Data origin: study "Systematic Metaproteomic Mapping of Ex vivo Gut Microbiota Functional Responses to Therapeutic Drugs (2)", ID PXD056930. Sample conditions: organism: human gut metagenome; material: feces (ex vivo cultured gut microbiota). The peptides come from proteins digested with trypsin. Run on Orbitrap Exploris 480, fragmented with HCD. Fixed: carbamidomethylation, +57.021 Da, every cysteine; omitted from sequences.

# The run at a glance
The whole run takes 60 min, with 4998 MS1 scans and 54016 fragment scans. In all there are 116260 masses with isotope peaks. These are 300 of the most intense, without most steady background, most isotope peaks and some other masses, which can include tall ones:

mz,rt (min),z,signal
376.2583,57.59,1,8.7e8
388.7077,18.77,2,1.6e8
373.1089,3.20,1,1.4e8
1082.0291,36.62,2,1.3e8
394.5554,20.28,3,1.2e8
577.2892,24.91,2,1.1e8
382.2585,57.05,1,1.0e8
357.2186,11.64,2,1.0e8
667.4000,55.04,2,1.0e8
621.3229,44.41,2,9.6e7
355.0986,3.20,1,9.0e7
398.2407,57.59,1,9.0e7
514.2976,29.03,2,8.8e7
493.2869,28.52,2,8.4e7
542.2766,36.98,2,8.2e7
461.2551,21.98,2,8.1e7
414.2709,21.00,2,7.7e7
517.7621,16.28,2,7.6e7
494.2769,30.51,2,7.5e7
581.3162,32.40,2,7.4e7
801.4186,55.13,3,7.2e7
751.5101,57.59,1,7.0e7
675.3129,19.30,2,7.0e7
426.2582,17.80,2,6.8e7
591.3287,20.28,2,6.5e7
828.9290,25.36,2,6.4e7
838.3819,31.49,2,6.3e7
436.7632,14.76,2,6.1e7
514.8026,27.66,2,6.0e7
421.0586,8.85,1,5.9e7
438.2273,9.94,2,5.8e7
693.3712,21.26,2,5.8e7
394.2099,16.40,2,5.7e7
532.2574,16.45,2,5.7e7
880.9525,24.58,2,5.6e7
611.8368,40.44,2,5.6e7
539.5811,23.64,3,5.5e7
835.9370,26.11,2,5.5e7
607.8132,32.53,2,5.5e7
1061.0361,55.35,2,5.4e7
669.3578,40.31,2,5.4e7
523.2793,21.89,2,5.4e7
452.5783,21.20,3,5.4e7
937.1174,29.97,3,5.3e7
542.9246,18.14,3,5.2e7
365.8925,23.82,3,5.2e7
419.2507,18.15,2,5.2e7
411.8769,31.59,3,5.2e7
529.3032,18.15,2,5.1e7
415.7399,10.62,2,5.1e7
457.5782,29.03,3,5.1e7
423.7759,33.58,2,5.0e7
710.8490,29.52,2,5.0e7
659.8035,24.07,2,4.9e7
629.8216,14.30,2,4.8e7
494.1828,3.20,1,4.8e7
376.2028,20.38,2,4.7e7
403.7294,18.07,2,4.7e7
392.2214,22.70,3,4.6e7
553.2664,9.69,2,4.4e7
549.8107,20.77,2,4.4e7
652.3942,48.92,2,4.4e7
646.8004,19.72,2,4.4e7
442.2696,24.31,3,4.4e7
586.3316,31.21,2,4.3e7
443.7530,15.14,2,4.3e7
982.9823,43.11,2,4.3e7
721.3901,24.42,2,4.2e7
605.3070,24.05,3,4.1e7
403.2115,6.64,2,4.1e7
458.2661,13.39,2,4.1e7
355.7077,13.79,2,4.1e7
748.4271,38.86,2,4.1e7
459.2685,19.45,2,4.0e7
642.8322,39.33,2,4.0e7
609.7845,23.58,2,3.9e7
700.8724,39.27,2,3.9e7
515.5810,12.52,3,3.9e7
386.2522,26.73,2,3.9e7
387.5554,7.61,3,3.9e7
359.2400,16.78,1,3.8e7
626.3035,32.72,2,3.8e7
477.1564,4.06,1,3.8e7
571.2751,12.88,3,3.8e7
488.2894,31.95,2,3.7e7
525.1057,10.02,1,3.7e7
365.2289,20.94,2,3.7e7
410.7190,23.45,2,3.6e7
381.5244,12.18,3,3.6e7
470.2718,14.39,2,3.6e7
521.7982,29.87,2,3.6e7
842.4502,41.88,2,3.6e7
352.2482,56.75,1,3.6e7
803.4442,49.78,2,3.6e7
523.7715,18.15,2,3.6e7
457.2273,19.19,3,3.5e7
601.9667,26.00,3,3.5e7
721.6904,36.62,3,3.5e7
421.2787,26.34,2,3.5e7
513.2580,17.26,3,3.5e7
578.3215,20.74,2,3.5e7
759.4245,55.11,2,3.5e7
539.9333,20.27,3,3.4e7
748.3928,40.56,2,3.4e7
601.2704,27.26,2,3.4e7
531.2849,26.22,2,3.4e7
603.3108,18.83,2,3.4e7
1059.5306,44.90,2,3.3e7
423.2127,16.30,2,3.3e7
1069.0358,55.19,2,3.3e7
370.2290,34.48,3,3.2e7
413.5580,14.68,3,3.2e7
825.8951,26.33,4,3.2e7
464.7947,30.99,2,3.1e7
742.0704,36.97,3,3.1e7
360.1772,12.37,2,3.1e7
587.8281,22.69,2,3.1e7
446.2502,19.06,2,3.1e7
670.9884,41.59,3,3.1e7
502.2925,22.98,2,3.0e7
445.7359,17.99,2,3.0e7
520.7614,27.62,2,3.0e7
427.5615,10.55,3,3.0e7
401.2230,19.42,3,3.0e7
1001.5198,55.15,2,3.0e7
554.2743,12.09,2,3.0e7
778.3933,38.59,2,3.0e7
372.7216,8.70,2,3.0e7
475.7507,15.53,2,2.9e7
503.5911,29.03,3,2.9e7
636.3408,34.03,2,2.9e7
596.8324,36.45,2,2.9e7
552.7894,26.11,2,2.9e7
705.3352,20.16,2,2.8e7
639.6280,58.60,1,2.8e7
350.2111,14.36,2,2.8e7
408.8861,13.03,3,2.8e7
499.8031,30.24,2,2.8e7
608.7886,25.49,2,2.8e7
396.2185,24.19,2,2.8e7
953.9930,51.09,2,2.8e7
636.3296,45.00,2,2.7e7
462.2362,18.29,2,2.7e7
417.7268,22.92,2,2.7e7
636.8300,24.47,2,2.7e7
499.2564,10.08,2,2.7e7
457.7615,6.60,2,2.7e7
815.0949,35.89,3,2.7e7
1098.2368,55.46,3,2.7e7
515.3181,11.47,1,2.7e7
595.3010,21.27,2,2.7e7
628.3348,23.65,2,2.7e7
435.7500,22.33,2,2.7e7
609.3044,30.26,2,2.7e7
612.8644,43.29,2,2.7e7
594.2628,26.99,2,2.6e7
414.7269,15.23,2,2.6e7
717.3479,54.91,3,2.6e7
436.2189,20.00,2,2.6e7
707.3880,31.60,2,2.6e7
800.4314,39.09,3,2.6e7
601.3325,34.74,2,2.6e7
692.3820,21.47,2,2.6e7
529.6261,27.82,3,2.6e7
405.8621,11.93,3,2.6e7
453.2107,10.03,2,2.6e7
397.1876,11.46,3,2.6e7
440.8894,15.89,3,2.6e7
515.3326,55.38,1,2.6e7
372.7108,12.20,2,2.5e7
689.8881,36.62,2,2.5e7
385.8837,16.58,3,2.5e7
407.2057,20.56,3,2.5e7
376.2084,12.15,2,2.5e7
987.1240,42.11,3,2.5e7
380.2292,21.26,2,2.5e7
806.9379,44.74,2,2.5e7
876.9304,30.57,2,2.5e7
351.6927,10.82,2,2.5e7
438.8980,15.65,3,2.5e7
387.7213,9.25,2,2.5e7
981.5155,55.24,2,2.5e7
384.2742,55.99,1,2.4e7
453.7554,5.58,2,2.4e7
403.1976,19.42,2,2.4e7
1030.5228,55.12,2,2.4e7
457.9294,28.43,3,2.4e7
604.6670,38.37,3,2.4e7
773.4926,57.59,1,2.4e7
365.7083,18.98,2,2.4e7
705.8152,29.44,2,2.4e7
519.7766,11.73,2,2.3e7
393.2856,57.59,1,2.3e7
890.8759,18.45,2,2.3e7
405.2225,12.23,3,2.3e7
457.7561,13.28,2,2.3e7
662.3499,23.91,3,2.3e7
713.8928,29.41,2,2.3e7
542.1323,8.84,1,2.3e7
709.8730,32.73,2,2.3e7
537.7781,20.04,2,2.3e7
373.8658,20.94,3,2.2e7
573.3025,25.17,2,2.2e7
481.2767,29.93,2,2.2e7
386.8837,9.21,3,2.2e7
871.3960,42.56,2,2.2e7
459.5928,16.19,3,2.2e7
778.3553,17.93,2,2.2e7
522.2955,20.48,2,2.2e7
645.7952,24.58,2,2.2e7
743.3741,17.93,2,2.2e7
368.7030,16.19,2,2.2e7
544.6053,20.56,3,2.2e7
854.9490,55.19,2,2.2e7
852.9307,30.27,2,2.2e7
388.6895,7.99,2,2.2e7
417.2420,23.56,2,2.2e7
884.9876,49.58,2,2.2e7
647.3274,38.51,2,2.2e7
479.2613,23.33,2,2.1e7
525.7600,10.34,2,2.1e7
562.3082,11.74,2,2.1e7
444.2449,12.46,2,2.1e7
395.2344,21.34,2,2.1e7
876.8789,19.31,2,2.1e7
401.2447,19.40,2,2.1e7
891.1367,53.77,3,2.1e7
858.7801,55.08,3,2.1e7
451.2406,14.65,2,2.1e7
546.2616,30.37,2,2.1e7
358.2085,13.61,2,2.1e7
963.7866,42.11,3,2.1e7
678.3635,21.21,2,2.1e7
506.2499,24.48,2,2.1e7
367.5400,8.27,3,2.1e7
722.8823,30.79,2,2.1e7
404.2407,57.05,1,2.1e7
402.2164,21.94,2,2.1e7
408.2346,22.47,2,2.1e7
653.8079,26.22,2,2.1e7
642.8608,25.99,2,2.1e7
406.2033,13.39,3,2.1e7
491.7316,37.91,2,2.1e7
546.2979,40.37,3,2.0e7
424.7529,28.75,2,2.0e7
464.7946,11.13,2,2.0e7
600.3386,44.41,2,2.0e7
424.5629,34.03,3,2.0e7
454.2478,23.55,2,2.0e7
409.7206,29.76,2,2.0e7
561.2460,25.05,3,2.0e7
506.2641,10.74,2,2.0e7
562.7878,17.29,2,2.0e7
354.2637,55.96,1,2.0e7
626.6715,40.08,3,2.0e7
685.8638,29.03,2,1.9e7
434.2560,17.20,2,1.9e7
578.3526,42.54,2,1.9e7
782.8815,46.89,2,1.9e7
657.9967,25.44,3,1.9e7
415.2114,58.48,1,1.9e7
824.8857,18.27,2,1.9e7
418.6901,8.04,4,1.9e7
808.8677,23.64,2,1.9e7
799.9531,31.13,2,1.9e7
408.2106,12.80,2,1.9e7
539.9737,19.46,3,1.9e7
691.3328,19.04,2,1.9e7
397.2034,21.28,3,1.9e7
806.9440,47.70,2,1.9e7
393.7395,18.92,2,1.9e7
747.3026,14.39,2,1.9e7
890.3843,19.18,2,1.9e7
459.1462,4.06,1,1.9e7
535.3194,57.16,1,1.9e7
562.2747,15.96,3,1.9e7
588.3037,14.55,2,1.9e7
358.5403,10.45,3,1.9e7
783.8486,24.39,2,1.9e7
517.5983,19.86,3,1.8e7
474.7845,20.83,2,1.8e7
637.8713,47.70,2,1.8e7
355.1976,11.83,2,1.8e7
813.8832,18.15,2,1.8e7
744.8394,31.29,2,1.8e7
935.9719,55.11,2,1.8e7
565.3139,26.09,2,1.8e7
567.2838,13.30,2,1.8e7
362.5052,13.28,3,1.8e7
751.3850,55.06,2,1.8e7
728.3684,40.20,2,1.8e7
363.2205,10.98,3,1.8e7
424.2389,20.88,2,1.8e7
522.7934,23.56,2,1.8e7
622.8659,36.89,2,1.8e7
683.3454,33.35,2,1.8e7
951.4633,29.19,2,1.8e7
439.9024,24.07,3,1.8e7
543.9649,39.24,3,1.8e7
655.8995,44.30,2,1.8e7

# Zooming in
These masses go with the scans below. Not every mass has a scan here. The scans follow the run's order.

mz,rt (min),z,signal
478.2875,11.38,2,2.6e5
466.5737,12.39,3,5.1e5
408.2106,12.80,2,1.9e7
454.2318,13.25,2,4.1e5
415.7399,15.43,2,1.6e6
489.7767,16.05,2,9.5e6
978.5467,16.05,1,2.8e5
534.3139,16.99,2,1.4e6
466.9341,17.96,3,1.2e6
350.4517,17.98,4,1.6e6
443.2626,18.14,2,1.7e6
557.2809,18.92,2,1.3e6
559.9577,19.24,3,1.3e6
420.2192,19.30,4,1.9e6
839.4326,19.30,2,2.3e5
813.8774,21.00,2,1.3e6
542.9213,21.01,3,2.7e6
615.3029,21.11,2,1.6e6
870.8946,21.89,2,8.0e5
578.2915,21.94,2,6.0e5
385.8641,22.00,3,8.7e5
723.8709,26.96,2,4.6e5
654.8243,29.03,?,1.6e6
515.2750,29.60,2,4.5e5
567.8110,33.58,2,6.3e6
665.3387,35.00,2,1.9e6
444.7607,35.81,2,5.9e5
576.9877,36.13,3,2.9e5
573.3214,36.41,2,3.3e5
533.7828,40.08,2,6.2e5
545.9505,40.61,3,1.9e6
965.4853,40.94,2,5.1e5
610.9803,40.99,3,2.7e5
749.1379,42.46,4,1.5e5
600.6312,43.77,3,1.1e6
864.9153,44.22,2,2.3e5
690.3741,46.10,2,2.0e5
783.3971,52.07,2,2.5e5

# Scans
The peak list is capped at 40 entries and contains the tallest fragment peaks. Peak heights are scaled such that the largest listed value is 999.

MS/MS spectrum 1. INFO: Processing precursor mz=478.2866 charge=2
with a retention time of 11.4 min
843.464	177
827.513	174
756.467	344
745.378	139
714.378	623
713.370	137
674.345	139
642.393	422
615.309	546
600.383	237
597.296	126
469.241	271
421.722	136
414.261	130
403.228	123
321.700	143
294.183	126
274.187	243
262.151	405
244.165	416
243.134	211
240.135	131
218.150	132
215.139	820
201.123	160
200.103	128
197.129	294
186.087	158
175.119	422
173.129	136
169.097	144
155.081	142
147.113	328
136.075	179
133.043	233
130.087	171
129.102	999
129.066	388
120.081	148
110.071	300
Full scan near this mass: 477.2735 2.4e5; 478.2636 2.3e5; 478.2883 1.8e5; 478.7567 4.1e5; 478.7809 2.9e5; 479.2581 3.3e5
Best match: GAAGVIRPSK
Chance of being right: 65%
Fragment annotation: {"129.066": "b(2)", "129.102": "y(1)-H2O", "130.087": "y(1)-NH3", "147.113": "y(1)", "200.103": "b(3)", "414.261": "y(8)++", "600.383": "y(5)", "756.467": "y(7)", "827.513": "y(8)"}

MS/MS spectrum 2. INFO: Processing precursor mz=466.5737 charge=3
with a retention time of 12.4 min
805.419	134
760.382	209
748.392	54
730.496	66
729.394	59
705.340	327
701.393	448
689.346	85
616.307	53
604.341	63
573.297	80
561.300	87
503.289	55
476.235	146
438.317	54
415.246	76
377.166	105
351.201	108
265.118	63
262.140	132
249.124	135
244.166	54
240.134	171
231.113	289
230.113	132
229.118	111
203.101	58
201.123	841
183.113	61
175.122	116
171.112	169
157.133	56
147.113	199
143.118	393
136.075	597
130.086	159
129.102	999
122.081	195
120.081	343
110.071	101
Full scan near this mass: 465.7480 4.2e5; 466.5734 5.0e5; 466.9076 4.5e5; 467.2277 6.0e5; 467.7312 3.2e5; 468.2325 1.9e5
Best match: EFYEKPTAERK
Chance of being right: 99%
Fragment annotation: {"120.081": "F immonium", "129.102": "y(1)-H2O", "130.086": "y(1)-NH3", "136.075": "Y immonium", "147.113": "y(1)", "249.124": "a(2)", "351.201": "y(6)++", "415.246": "y(7)++", "503.289": "y(4)", "561.300": "y(9)++", "604.341": "y(5)", "701.393": "y(6)"}

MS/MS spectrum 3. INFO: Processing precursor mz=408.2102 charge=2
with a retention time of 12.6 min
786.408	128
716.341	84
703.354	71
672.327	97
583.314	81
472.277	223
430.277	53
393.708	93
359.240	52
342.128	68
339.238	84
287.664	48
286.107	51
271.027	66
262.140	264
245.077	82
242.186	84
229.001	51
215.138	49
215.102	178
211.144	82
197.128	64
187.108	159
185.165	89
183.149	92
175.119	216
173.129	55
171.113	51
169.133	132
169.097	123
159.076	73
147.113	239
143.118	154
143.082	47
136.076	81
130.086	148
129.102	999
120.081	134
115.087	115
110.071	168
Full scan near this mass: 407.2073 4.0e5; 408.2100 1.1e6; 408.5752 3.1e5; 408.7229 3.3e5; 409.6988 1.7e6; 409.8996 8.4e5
Best match: VDEPLKD
Chance of being right: 70%
Fragment annotation: {"187.108": "a(2)", "215.102": "b(2)", "262.140": "y(2)", "472.277": "y(4)", "583.314": "y(5)-H2O", "716.341": "y(6)"}

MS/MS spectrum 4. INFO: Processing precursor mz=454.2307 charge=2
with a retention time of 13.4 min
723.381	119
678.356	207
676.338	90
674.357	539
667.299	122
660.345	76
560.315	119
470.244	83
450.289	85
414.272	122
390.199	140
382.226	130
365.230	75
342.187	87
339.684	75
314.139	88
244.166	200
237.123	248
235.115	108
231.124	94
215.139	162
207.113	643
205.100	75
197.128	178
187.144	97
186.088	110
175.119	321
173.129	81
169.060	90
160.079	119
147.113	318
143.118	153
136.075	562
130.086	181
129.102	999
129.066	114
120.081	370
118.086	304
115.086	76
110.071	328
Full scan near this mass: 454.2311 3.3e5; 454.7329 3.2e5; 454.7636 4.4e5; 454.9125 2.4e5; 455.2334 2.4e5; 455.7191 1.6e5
Best match: KPEYDAGK
Chance of being right: 70%
Fragment annotation: {"129.102": "y(1)-H2O", "130.086": "y(1)-NH3", "136.075": "Y immonium", "147.113": "y(1)", "390.199": "y(4)"}

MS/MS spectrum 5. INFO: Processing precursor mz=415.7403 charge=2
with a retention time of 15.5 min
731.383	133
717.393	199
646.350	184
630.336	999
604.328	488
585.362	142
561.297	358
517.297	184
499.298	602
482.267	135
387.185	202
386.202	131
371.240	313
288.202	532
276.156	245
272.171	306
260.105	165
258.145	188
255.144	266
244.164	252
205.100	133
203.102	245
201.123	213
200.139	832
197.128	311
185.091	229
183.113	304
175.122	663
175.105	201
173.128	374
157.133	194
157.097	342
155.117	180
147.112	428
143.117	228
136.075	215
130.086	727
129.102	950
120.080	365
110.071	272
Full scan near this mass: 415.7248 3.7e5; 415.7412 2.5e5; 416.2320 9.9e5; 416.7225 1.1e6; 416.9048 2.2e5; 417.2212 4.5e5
Best match: no reliable match

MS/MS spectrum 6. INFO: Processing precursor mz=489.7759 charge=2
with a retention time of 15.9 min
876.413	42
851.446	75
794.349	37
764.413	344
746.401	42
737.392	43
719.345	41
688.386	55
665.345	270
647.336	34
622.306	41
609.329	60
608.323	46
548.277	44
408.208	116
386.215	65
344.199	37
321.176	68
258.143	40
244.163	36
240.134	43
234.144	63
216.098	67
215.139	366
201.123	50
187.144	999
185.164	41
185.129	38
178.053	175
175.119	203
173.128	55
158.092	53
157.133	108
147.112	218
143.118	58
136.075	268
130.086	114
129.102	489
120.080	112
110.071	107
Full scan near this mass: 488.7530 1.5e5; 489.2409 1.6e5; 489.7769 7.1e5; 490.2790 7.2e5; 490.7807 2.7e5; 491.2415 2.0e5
Best match: TLVGTVSSSK
Chance of being right: 99%
Fragment annotation: {"129.102": "y(1)-H2O", "130.086": "y(1)-NH3", "147.112": "y(1)", "173.128": "internal TV-CO", "187.144": "a(2)", "201.123": "internal TV", "215.139": "b(2)", "234.144": "y(2)", "240.134": "internal VGT-H2O", "258.143": "internal VGT", "321.176": "y(3)", "408.208": "y(4)", "608.323": "y(6)", "647.336": "y(7)-H2O", "665.345": "y(7)", "746.401": "y(8)-H2O", "764.413": "y(8)"}

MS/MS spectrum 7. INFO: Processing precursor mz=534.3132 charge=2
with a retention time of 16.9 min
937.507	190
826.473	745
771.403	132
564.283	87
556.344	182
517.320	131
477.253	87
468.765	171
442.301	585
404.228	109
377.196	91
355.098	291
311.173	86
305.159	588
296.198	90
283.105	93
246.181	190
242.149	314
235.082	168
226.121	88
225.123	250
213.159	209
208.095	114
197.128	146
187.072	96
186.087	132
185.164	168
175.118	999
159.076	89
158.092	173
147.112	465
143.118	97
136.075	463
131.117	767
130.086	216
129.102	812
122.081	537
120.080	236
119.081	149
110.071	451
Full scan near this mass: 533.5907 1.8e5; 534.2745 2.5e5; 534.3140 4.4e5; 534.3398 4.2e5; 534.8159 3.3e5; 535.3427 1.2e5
Best match: LQGNVNPVVK
Chance of being right: 99%
Fragment annotation: {"129.102": "y(1)-H2O", "130.086": "y(1)-NH3", "147.112": "y(1)", "225.123": "b(2)-NH3", "242.149": "b(2)", "246.181": "y(2)", "296.198": "internal PVV", "311.173": "internal VNP", "442.301": "y(4)", "556.344": "y(5)", "826.473": "y(8)", "937.507": "y(9)-NH3"}

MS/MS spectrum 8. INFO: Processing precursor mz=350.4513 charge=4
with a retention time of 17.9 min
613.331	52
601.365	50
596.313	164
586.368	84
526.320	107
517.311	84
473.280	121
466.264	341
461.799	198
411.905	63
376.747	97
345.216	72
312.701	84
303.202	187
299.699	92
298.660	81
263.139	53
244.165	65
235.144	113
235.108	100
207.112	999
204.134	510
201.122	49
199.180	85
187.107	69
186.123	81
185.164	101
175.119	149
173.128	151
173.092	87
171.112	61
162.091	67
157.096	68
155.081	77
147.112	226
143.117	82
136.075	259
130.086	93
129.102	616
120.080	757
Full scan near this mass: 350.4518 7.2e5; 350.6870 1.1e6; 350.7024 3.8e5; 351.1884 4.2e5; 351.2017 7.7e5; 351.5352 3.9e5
Best match: FEAEGIKPRPVR
Chance of being right: 99%
Fragment annotation: {"120.080": "F immonium", "175.119": "y(1)", "186.123": "y(3)++", "312.701": "y(5)++", "376.747": "y(6)++", "461.799": "y(8)++", "517.311": "y(9)-H2O++", "526.320": "y(9)++"}

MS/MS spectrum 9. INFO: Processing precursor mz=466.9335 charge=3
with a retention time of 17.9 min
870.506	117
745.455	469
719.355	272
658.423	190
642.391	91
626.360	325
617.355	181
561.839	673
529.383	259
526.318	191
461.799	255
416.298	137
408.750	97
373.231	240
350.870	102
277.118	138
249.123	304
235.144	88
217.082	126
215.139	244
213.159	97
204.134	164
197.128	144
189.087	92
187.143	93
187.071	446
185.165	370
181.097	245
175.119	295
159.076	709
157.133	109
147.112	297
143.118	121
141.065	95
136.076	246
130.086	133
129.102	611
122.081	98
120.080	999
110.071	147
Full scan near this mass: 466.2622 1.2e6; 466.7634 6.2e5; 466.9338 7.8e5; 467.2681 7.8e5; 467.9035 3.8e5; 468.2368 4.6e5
Same neutral mass as scan 8, in a different charge state and at about the same time. Recurring here: scan 8's y(1), y(8)++ and y(9)++.
Best match: FEAEGIKPRPVR
Chance of being right: 90%
Fragment annotation: {"120.080": "F immonium", "175.119": "y(1)", "249.123": "a(2)", "277.118": "b(2)", "461.799": "y(8)++", "526.318": "y(9)++", "561.839": "y(10)++", "617.355": "y(11)-H2O++", "626.360": "y(11)++"}

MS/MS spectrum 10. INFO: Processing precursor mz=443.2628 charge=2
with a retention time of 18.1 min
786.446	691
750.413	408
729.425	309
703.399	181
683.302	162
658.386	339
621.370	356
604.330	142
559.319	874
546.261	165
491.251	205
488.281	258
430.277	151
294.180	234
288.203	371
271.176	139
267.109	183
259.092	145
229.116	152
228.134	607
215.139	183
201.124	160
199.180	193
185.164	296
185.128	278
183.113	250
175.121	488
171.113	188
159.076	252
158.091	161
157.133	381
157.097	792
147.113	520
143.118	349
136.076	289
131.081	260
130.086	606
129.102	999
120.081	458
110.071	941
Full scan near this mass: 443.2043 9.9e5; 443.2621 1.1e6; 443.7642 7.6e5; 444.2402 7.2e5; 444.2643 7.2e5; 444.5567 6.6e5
Best match: VGAVAAEIR
Chance of being right: 99%
Fragment annotation: {"129.102": "a(2)", "143.118": "internal AV-CO", "157.097": "b(2)", "158.091": "y(1)-NH3", "171.113": "internal AV", "175.121": "y(1)", "228.134": "b(3)", "271.176": "y(2)-NH3", "288.203": "y(2)", "488.281": "y(4)", "559.319": "y(5)", "658.386": "y(6)", "729.425": "y(7)", "786.446": "y(8)"}

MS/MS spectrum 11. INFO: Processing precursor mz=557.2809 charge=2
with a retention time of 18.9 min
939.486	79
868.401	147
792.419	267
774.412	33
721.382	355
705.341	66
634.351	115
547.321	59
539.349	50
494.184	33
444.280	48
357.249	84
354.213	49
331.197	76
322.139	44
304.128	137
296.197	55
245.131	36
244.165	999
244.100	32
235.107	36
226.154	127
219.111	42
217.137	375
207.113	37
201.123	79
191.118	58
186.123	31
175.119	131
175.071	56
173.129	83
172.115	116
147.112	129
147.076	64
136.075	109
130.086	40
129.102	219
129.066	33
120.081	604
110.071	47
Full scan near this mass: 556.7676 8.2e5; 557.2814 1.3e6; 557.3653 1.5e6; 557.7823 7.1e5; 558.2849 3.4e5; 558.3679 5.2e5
Best match: SSFASSSTLAR
Chance of being right: 99%
Fragment annotation: {"120.081": "F immonium", "147.076": "a(2)", "175.071": "b(2)", "175.119": "y(1)", "191.118": "internal FA-CO", "207.113": "internal SF-CO", "219.111": "internal FA", "235.107": "internal SF", "304.128": "b(3)-H2O", "322.139": "b(3)", "547.321": "y(5)", "634.351": "y(6)", "721.382": "y(7)", "774.412": "y(8)-H2O", "792.419": "y(8)", "868.401": "b(9)", "939.486": "y(9)"}

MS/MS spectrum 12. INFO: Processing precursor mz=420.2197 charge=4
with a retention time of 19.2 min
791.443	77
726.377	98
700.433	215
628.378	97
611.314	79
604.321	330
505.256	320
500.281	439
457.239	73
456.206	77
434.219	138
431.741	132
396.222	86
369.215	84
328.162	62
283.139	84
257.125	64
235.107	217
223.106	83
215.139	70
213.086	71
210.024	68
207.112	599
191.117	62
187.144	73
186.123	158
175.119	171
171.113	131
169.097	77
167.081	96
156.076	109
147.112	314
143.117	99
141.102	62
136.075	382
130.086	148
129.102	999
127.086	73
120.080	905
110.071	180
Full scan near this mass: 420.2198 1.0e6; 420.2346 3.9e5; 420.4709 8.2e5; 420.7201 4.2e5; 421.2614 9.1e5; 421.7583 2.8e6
Best match: NVKDPDFAYKPNAAK
Chance of being right: 90%
Fragment annotation: {"120.080": "F immonium", "129.102": "y(1)-H2O", "130.086": "y(1)-NH3", "136.075": "Y immonium", "147.112": "y(1)", "186.123": "a(2)", "257.125": "internal NAA", "283.139": "internal PNA", "396.222": "y(7)++", "431.741": "y(8)++", "456.206": "internal KDPD", "457.239": "b(4)", "500.281": "y(5)", "611.314": "y(11)++", "628.378": "y(6)", "791.443": "y(7)"}

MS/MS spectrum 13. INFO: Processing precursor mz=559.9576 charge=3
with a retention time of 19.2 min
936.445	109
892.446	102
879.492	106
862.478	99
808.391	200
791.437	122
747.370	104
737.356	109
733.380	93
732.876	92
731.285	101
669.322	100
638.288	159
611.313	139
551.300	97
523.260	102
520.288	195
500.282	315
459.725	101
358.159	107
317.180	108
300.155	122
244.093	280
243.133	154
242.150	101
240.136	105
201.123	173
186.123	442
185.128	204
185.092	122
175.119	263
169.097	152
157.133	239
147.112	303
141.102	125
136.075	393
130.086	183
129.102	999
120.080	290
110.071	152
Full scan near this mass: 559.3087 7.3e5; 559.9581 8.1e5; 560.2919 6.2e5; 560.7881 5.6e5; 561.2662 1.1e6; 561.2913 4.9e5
The same neutral mass as scan 12, in a different charge state and at about the same time. Recurring here: that scan's y(1), y(5), y(7) and y(11)++.
Best match: NVKDPDFAYKPNAAK
Chance of being right: 99%
Fragment annotation: {"120.080": "F immonium", "129.102": "y(1)-H2O", "130.086": "y(1)-NH3", "136.075": "Y immonium", "147.112": "y(1)", "186.123": "a(2)", "201.123": "y(2)-NH3", "500.282": "y(5)", "611.313": "y(11)++", "669.322": "b(6)", "732.876": "y(13)++", "733.380": "y(13)++ iso1", "791.437": "y(7)", "862.478": "y(8)"}

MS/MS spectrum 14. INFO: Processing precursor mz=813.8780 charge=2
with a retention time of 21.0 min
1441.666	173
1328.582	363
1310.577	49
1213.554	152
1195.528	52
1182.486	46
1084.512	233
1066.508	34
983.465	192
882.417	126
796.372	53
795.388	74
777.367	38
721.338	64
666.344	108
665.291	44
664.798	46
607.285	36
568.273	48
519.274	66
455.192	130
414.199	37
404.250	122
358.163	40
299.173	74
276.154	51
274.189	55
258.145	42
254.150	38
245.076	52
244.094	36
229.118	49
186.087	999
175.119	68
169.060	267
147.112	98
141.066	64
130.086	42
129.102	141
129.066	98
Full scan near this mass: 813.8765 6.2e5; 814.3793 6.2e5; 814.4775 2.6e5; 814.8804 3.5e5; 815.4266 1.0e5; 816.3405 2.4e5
Best match: GQIDETTSEFDKEK
Chance of being right: 99%
Fragment annotation: {"129.102": "y(1)-H2O", "130.086": "y(1)-NH3", "147.112": "y(1)", "169.060": "b(2)-NH3", "186.087": "b(2)", "229.118": "internal ID", "245.076": "internal DE", "258.145": "y(2)-H2O", "276.154": "y(2)", "299.173": "b(3)", "358.163": "internal IDE", "404.250": "y(3)", "414.199": "b(4)", "519.274": "y(4)", "607.285": "y(10)++", "664.798": "y(11)++", "666.344": "y(5)", "721.338": "y(12)++", "777.367": "y(6)-H2O", "795.388": "y(6)", "882.417": "y(7)", "983.465": "y(8)", "1066.508": "y(9)-H2O", "1084.512": "y(9)", "1213.554": "y(10)", "1310.577": "y(11)-H2O", "1328.582": "y(11)", "1441.666": "y(12)"}

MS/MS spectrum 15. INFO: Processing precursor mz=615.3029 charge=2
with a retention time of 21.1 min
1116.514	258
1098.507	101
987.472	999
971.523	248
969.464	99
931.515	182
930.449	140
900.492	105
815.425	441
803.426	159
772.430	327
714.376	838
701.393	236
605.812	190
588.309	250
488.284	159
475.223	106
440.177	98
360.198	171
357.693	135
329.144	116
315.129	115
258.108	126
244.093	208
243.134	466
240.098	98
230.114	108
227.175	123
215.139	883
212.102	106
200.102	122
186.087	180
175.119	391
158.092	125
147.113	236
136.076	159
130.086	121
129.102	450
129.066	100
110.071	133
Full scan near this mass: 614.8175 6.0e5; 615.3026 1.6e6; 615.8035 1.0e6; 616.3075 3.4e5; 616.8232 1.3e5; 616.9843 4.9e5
Best match: LEGDTPEALER
Chance of being right: 99%
Fragment annotation: {"158.092": "y(1)-NH3", "175.119": "y(1)", "215.139": "a(2)", "243.134": "b(2)", "357.693": "y(6)++", "488.284": "y(4)", "714.376": "y(6)", "815.425": "y(7)", "930.449": "y(8)", "969.464": "y(9)-H2O", "987.472": "y(9)", "1098.507": "y(10)-H2O", "1116.514": "y(10)"}

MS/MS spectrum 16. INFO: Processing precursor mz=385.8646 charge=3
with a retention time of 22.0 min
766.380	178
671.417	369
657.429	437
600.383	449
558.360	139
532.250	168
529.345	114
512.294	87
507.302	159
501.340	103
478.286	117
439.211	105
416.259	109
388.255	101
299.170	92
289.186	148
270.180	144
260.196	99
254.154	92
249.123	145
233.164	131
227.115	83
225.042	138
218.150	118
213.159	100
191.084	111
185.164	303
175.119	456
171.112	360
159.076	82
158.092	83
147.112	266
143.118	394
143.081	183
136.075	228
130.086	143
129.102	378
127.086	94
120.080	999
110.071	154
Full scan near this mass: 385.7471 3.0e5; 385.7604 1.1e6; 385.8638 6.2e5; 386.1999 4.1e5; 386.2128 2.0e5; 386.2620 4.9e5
Best match: LFEGSDGFKR
Chance of being right: 90%
Fragment annotation: {"120.080": "F immonium", "158.092": "y(1)-NH3", "175.119": "y(1)", "233.164": "a(2)", "254.154": "y(4)++", "439.211": "y(8)-H2O++", "507.302": "y(4)", "766.380": "y(7)"}

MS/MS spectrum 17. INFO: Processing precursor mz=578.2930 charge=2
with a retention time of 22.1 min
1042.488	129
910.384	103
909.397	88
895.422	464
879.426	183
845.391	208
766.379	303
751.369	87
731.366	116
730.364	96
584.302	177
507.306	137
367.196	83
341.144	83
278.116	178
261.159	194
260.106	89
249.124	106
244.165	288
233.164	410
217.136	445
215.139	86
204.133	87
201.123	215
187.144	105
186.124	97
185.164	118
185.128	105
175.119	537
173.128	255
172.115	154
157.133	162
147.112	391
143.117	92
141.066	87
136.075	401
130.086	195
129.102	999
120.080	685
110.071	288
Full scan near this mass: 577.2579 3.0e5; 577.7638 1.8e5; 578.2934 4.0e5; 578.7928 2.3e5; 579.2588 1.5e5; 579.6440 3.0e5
Same neutral mass as scan 16, at another charge and at about the same time. Shared peaks include that scan's y(1), y(4) and y(7).
Best match: LFEGSDGFKR
Chance of being right: 99%
Fragment annotation: {"120.080": "F immonium", "175.119": "y(1)", "233.164": "a(2)", "261.159": "b(2)", "507.306": "y(4)", "766.379": "y(7)", "895.422": "y(8)", "1042.488": "y(9)"}

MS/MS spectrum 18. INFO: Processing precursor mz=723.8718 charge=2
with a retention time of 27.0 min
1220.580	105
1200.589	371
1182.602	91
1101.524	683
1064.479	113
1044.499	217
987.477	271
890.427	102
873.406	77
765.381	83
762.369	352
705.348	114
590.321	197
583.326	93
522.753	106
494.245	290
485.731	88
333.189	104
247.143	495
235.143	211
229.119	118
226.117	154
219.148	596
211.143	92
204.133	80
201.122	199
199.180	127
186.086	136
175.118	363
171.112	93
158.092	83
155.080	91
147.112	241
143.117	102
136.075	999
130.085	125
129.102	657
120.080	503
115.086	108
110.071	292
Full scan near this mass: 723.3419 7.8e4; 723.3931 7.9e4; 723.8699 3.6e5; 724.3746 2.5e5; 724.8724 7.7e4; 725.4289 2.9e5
Best match: FVVGGPQGDSGLTGR
Chance of being right: 99%
Fragment annotation: {"120.080": "F immonium", "143.117": "internal GL-CO", "155.080": "internal GP", "158.092": "y(1)-NH3", "171.112": "internal GL", "175.118": "y(1)", "186.086": "internal QG", "219.148": "a(2)", "226.117": "internal PQ", "247.143": "b(2)", "333.189": "y(3)", "485.731": "y(10)-NH3++", "494.245": "y(10)++", "522.753": "y(11)++", "590.321": "y(6)", "705.348": "y(7)", "762.369": "y(8)", "873.406": "y(9)-NH3", "890.427": "y(9)", "987.477": "y(10)", "1044.499": "y(11)", "1101.524": "y(12)", "1200.589": "y(13)"}

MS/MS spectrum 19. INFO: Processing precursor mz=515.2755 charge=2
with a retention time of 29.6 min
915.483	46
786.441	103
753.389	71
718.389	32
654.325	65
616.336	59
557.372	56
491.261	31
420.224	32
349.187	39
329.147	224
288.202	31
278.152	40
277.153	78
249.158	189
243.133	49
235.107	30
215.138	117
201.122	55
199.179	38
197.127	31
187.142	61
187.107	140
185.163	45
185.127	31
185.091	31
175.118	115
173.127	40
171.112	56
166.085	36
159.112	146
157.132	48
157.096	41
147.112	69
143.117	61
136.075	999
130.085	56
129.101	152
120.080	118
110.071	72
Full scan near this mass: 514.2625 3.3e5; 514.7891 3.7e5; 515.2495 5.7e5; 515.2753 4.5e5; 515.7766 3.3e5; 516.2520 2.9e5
Best match: YLVYAAAMK
Chance of being right: 99%
Fragment annotation: {"129.101": "y(1)-H2O", "130.085": "y(1)-NH3", "136.075": "Y immonium", "147.112": "y(1)", "235.107": "internal YA", "249.158": "a(2)", "277.153": "b(2)", "278.152": "y(2)", "349.187": "y(3)", "420.224": "y(4)", "491.261": "y(5)", "654.325": "y(6)", "753.389": "y(7)"}

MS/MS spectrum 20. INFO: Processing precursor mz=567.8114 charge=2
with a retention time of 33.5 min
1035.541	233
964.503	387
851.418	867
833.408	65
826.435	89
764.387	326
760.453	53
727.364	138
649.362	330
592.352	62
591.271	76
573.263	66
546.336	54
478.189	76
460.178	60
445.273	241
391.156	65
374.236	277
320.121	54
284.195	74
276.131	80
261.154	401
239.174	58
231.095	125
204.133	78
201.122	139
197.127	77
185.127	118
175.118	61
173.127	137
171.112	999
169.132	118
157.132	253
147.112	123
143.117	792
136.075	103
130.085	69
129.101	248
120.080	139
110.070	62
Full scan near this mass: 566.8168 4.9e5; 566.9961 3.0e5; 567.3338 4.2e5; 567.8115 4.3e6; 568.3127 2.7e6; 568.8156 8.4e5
Best match: VALSDGFALGGK
Chance of being right: 99%
Fragment annotation: {"120.080": "F immonium", "129.101": "y(1)-H2O", "130.085": "y(1)-NH3", "143.117": "a(2)", "147.112": "y(1)", "157.132": "internal AL-CO", "171.112": "b(2)", "173.127": "internal LS-CO", "185.127": "internal AL", "201.122": "internal LS", "204.133": "y(2)", "261.154": "y(3)", "276.131": "internal GFA", "284.195": "b(3)", "320.121": "internal DGF", "374.236": "y(4)", "391.156": "internal DGFA", "445.273": "y(5)", "649.362": "y(7)", "764.387": "y(8)", "833.408": "y(9)-H2O", "851.418": "y(9)", "964.503": "y(10)", "1035.541": "y(11)"}

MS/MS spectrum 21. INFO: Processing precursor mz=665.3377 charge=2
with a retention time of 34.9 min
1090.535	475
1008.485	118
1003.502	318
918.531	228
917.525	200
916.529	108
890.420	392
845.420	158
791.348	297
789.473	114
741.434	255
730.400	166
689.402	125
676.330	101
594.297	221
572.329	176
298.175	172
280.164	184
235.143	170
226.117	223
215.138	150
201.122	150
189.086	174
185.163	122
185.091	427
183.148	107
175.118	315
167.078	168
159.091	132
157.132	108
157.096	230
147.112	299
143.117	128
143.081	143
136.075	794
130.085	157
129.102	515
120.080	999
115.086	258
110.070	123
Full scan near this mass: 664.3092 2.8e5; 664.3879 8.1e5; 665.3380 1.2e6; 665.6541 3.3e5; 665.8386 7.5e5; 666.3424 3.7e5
Best match: AAPSLVDDEWVK
Chance of being right: 99%
Fragment annotation: {"115.086": "a(2)", "129.102": "y(1)-H2O", "130.085": "y(1)-NH3", "143.081": "b(2)", "147.112": "y(1)", "159.091": "W immonium", "280.164": "internal PSL-H2O", "298.175": "internal PSL", "594.297": "y(10)++", "676.330": "y(5)", "791.348": "y(6)", "890.420": "y(7)", "1003.502": "y(8)", "1090.535": "y(9)"}

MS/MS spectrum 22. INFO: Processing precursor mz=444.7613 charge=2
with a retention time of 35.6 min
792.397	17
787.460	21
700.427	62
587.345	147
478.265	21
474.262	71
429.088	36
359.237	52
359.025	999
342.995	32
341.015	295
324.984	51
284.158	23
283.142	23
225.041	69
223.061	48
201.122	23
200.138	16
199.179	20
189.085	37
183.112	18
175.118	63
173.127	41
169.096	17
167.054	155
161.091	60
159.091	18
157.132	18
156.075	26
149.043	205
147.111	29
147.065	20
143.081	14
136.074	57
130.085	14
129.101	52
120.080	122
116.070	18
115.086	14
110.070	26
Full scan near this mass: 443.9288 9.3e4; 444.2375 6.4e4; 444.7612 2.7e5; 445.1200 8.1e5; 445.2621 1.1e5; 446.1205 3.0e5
Best match: TSILDAIR
Chance of being right: 75%
Alternatives: TSLLDAIR (confidence 25%)
Fragment annotation for the leading candidate: {"161.091": "a(2)", "175.118": "y(1)", "189.085": "b(2)", "284.158": "b(3)-H2O", "359.237": "y(3)", "474.262": "y(4)", "587.345": "y(5)", "700.427": "y(6)", "787.460": "y(7)"}

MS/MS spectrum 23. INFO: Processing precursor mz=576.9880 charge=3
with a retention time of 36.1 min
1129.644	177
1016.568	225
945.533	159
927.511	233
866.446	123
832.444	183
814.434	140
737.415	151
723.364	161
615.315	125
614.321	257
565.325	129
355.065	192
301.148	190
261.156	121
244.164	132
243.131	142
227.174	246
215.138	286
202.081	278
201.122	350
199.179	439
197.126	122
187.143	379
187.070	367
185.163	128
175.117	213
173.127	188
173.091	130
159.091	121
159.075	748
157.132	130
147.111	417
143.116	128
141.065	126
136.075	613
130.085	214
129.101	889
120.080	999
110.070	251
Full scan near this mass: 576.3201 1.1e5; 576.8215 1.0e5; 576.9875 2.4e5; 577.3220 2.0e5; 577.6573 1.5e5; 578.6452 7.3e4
Best match: DASNVILAINKTDLNK
Chance of being right: 90%
Fragment annotation: {"129.101": "y(1)-H2O", "130.085": "y(1)-NH3", "147.111": "y(1)", "159.075": "a(2)", "187.070": "b(2)", "261.156": "y(2)", "301.148": "internal SNV", "565.325": "y(10)++", "814.434": "y(7)-H2O", "832.444": "y(7)", "927.511": "y(8)-H2O", "945.533": "y(8)", "1016.568": "y(9)", "1129.644": "y(10)"}

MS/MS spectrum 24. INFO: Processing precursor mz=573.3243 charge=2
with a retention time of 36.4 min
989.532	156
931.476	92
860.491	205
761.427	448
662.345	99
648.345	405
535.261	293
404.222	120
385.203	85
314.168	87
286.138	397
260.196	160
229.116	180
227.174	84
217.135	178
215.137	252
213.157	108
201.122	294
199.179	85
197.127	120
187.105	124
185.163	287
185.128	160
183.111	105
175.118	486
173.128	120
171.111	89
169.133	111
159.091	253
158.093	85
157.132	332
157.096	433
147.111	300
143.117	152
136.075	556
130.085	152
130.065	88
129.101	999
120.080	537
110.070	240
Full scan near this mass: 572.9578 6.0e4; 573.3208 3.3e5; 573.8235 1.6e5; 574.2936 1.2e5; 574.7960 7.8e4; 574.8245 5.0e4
Best match: GVEVLLMTQR
Chance of being right: 99%
Fragment annotation: {"129.101": "a(2)", "157.096": "b(2)", "158.093": "y(1)-NH3", "175.118": "y(1)", "185.163": "internal VL-CO", "199.179": "internal LL-CO", "201.122": "internal VE-CO", "213.157": "internal VL", "227.174": "internal LL", "229.116": "internal VE", "286.138": "b(3)", "385.203": "b(4)", "404.222": "y(3)", "535.261": "y(4)", "648.345": "y(5)", "761.427": "y(6)", "860.491": "y(7)", "989.532": "y(8)"}

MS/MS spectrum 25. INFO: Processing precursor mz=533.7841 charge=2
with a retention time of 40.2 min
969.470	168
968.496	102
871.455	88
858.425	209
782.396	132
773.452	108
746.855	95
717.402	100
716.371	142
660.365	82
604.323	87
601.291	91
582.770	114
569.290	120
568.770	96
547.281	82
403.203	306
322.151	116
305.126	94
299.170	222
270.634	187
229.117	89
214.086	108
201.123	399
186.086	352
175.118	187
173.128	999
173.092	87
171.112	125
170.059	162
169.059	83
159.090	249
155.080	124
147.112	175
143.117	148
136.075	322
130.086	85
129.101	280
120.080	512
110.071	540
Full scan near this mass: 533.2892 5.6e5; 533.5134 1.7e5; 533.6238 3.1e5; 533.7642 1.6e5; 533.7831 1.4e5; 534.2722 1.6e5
Best match: WYLLDATGK
Chance of being right: 80%
Fragment annotation: {"129.101": "y(1)-H2O", "130.086": "y(1)-NH3", "136.075": "Y immonium", "147.112": "y(1)", "159.090": "W immonium", "322.151": "a(2)", "604.323": "y(6)", "717.402": "y(7)"}

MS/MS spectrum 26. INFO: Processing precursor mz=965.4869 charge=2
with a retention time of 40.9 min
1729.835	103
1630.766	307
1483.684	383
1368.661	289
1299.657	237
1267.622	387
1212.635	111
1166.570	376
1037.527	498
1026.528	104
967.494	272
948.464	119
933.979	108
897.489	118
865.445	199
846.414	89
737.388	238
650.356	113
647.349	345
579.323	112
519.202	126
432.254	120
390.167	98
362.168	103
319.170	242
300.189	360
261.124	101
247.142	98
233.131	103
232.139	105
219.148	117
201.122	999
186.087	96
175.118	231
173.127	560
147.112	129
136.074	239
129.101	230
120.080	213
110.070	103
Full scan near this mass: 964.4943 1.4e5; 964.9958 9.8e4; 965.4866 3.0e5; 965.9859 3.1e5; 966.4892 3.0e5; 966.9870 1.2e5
Best match: TVVFDTTEATQSAFLSGR
Chance of being right: 99%
Fragment annotation: {"120.080": "F immonium", "173.127": "a(2)", "175.118": "y(1)", "201.122": "b(2)", "219.148": "internal VF-CO", "232.139": "y(2)", "247.142": "internal VF", "300.189": "b(3)", "319.170": "y(3)", "362.168": "internal VFD", "432.254": "y(4)", "579.323": "y(5)", "650.356": "y(6)", "737.388": "y(7)", "865.445": "y(8)", "1037.527": "y(10)", "1166.570": "y(11)", "1267.622": "y(12)", "1368.661": "y(13)", "1483.684": "y(14)", "1630.766": "y(15)", "1729.835": "y(16)"}

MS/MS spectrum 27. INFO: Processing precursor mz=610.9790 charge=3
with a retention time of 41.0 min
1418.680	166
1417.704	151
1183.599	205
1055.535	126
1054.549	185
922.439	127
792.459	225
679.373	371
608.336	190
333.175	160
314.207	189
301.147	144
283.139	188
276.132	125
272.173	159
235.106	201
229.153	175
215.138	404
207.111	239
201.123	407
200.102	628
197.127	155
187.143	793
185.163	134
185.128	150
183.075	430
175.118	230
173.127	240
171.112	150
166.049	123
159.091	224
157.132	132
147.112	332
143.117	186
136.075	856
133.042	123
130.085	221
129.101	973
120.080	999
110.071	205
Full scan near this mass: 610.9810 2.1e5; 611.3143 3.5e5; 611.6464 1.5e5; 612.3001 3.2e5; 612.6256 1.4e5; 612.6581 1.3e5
Best match: AQTIAYEDFIAFKGEK
Chance of being right: 99%
Fragment annotation: {"120.080": "F immonium", "129.101": "y(1)-H2O", "130.085": "y(1)-NH3", "136.075": "Y immonium", "147.112": "y(1)", "157.132": "internal IA-CO", "183.075": "b(2)-NH3", "185.128": "internal IA", "187.143": "internal TI-CO", "197.127": "internal TI-H2O", "200.102": "b(2)", "207.111": "internal AY-CO", "215.138": "internal TI", "235.106": "internal AY", "283.139": "b(3)-H2O", "301.147": "b(3)", "333.175": "y(3)", "608.336": "y(5)", "679.373": "y(6)", "792.459": "y(7)", "1054.549": "y(9)", "1183.599": "y(10)", "1417.704": "y(12)"}

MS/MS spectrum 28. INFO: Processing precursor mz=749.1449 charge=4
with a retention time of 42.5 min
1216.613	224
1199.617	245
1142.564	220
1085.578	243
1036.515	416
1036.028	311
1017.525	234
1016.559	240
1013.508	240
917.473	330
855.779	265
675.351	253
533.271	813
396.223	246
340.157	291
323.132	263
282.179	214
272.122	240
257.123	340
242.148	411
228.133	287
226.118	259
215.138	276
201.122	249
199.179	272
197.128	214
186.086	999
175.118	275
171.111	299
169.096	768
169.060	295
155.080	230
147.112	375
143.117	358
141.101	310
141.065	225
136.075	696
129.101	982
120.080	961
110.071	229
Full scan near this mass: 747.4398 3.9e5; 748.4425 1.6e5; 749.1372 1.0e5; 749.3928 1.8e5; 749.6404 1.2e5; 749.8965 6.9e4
Best match: ANATAPAINVFETEKEYKVELAAPGMTK
Chance of being right: 90%
Fragment annotation: {"120.080": "F immonium", "129.101": "y(1)-H2O", "136.075": "Y immonium", "141.101": "internal AP-CO", "147.112": "y(1)", "155.080": "internal PG", "169.060": "b(2)-NH3", "169.096": "internal AP", "186.086": "b(2)", "226.118": "internal APG", "228.133": "internal IN", "257.123": "b(3)", "282.179": "internal PAI", "340.157": "b(4)-H2O", "396.223": "internal PAIN", "533.271": "y(5)", "675.351": "y(7)", "855.779": "y(23)+++", "917.473": "y(9)", "1016.559": "y(10)", "1036.028": "y(18)++", "1085.578": "y(19)++", "1142.564": "y(20)++", "1199.617": "b(12)"}

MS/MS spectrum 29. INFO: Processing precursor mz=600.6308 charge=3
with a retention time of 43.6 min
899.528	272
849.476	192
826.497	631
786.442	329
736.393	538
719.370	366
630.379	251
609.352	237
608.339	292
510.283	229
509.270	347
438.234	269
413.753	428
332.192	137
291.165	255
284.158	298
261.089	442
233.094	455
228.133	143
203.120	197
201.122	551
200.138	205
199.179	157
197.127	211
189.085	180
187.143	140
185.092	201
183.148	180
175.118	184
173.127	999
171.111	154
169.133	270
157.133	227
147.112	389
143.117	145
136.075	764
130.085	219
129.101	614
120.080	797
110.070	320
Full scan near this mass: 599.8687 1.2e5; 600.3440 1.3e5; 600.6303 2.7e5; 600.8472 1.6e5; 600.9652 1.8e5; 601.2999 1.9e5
Best match: TVETDGYNAIQVAFGSK
Chance of being right: 99%
Fragment annotation: {"120.080": "F immonium", "129.101": "y(1)-H2O", "130.085": "y(1)-NH3", "136.075": "Y immonium", "143.117": "internal VA-CO", "147.112": "y(1)", "171.111": "internal VA", "173.127": "a(2)", "200.138": "internal QV-CO", "201.122": "b(2)", "228.133": "internal QV", "291.165": "y(3)", "438.234": "y(4)", "509.270": "y(5)", "608.339": "y(6)", "719.370": "y(7)-NH3", "736.393": "y(7)", "849.476": "y(8)"}

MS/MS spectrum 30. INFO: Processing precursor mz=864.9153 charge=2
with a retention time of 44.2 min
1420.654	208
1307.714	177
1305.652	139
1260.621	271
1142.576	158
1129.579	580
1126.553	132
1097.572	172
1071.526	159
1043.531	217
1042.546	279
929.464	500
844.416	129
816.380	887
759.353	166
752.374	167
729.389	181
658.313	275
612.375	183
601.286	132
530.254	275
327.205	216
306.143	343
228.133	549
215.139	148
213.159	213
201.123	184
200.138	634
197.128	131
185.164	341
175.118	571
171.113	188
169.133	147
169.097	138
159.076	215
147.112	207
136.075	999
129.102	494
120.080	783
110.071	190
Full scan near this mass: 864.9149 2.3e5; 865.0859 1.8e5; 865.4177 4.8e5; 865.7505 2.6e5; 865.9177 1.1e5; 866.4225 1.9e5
Best match: no reliable match

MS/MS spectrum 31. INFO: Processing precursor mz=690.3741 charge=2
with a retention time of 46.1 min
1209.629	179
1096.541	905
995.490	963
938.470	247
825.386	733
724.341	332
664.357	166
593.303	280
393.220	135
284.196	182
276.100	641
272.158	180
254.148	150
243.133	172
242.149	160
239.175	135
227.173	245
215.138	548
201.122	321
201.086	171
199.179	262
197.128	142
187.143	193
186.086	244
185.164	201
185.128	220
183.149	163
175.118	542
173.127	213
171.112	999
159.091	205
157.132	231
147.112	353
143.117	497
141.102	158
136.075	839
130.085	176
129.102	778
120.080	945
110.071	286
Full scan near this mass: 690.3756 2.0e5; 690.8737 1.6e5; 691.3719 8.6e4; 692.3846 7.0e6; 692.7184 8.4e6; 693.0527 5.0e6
Best match: VALTGLTMAEAFR
Chance of being right: 99%
Fragment annotation: {"120.080": "F immonium", "143.117": "a(2)", "157.132": "internal AL-CO", "171.112": "b(2)", "175.118": "y(1)", "185.128": "internal AL", "187.143": "internal LT-CO", "197.128": "internal LT-H2O", "201.086": "internal AE", "215.138": "internal LT", "254.148": "internal LTG-H2O", "272.158": "internal LTG", "284.196": "b(3)", "393.220": "y(3)", "593.303": "y(5)", "724.341": "y(6)", "825.386": "y(7)", "938.470": "y(8)", "995.490": "y(9)", "1096.541": "y(10)", "1209.629": "y(11)"}

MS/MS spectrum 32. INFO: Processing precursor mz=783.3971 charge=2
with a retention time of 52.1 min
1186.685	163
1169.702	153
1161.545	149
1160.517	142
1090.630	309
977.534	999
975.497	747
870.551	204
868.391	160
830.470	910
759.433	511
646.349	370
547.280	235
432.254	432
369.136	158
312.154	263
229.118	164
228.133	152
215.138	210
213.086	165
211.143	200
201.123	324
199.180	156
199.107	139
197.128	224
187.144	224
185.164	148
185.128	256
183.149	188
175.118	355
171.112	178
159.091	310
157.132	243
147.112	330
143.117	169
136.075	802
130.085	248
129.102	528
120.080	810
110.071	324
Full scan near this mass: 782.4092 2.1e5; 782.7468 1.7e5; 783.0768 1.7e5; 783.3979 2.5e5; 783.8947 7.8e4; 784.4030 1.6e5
Best match: GSDDTLFALVDGTVR
Chance of being right: 99%
Fragment annotation: {"120.080": "F immonium", "175.118": "y(1)", "432.254": "y(4)", "547.280": "y(5)", "646.349": "y(6)", "759.433": "y(7)", "830.470": "y(8)", "977.534": "y(9)", "1090.630": "y(10)"}

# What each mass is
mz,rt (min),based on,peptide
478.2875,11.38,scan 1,GAAGVIRPSK (uncertain)
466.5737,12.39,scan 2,EFYEKPTAERK
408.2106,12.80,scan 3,VDEPLKD (uncertain)
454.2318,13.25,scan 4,KPEYDAGK (uncertain)
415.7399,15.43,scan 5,unassigned
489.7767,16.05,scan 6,TLVGTVSSSK
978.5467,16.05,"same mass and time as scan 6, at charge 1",TLVGTVSSSK
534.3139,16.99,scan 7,LQGNVNPVVK
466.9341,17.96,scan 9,FEAEGIKPRPVR
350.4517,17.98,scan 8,FEAEGIKPRPVR
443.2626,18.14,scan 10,VGAVAAEIR
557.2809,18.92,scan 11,SSFASSSTLAR
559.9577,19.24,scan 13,NVKDPDFAYKPNAAK
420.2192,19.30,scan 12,NVKDPDFAYKPNAAK
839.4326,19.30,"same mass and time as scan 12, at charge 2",NVKDPDFAYKPNAAK
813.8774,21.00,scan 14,GQIDETTSEFDKEK
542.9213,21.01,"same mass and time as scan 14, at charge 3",GQIDETTSEFDKEK
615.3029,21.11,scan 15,LEGDTPEALER
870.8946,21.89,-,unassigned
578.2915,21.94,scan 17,LFEGSDGFKR
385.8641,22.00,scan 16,LFEGSDGFKR
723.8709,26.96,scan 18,FVVGGPQGDSGLTGR
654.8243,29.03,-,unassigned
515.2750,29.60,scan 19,YLVYAAAMK
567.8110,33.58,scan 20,VALSDGFALGGK
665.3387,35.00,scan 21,AAPSLVDDEWVK
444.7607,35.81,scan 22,TSILDAIR (I or L uncertain)
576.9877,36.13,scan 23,DASNVILAINKTDLNK
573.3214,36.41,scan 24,GVEVLLMTQR
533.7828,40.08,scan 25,WYLLDATGK (uncertain)
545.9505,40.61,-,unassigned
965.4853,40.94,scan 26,TVVFDTTEATQSAFLSGR
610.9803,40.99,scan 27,AQTIAYEDFIAFKGEK
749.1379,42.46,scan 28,ANATAPAINVFETEKEYKVELAAPGMTK
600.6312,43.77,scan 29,TVETDGYNAIQVAFGSK
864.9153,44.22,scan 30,unassigned
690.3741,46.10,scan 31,VALTGLTMAEAFR
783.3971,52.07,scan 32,GSDDTLFALVDGTVR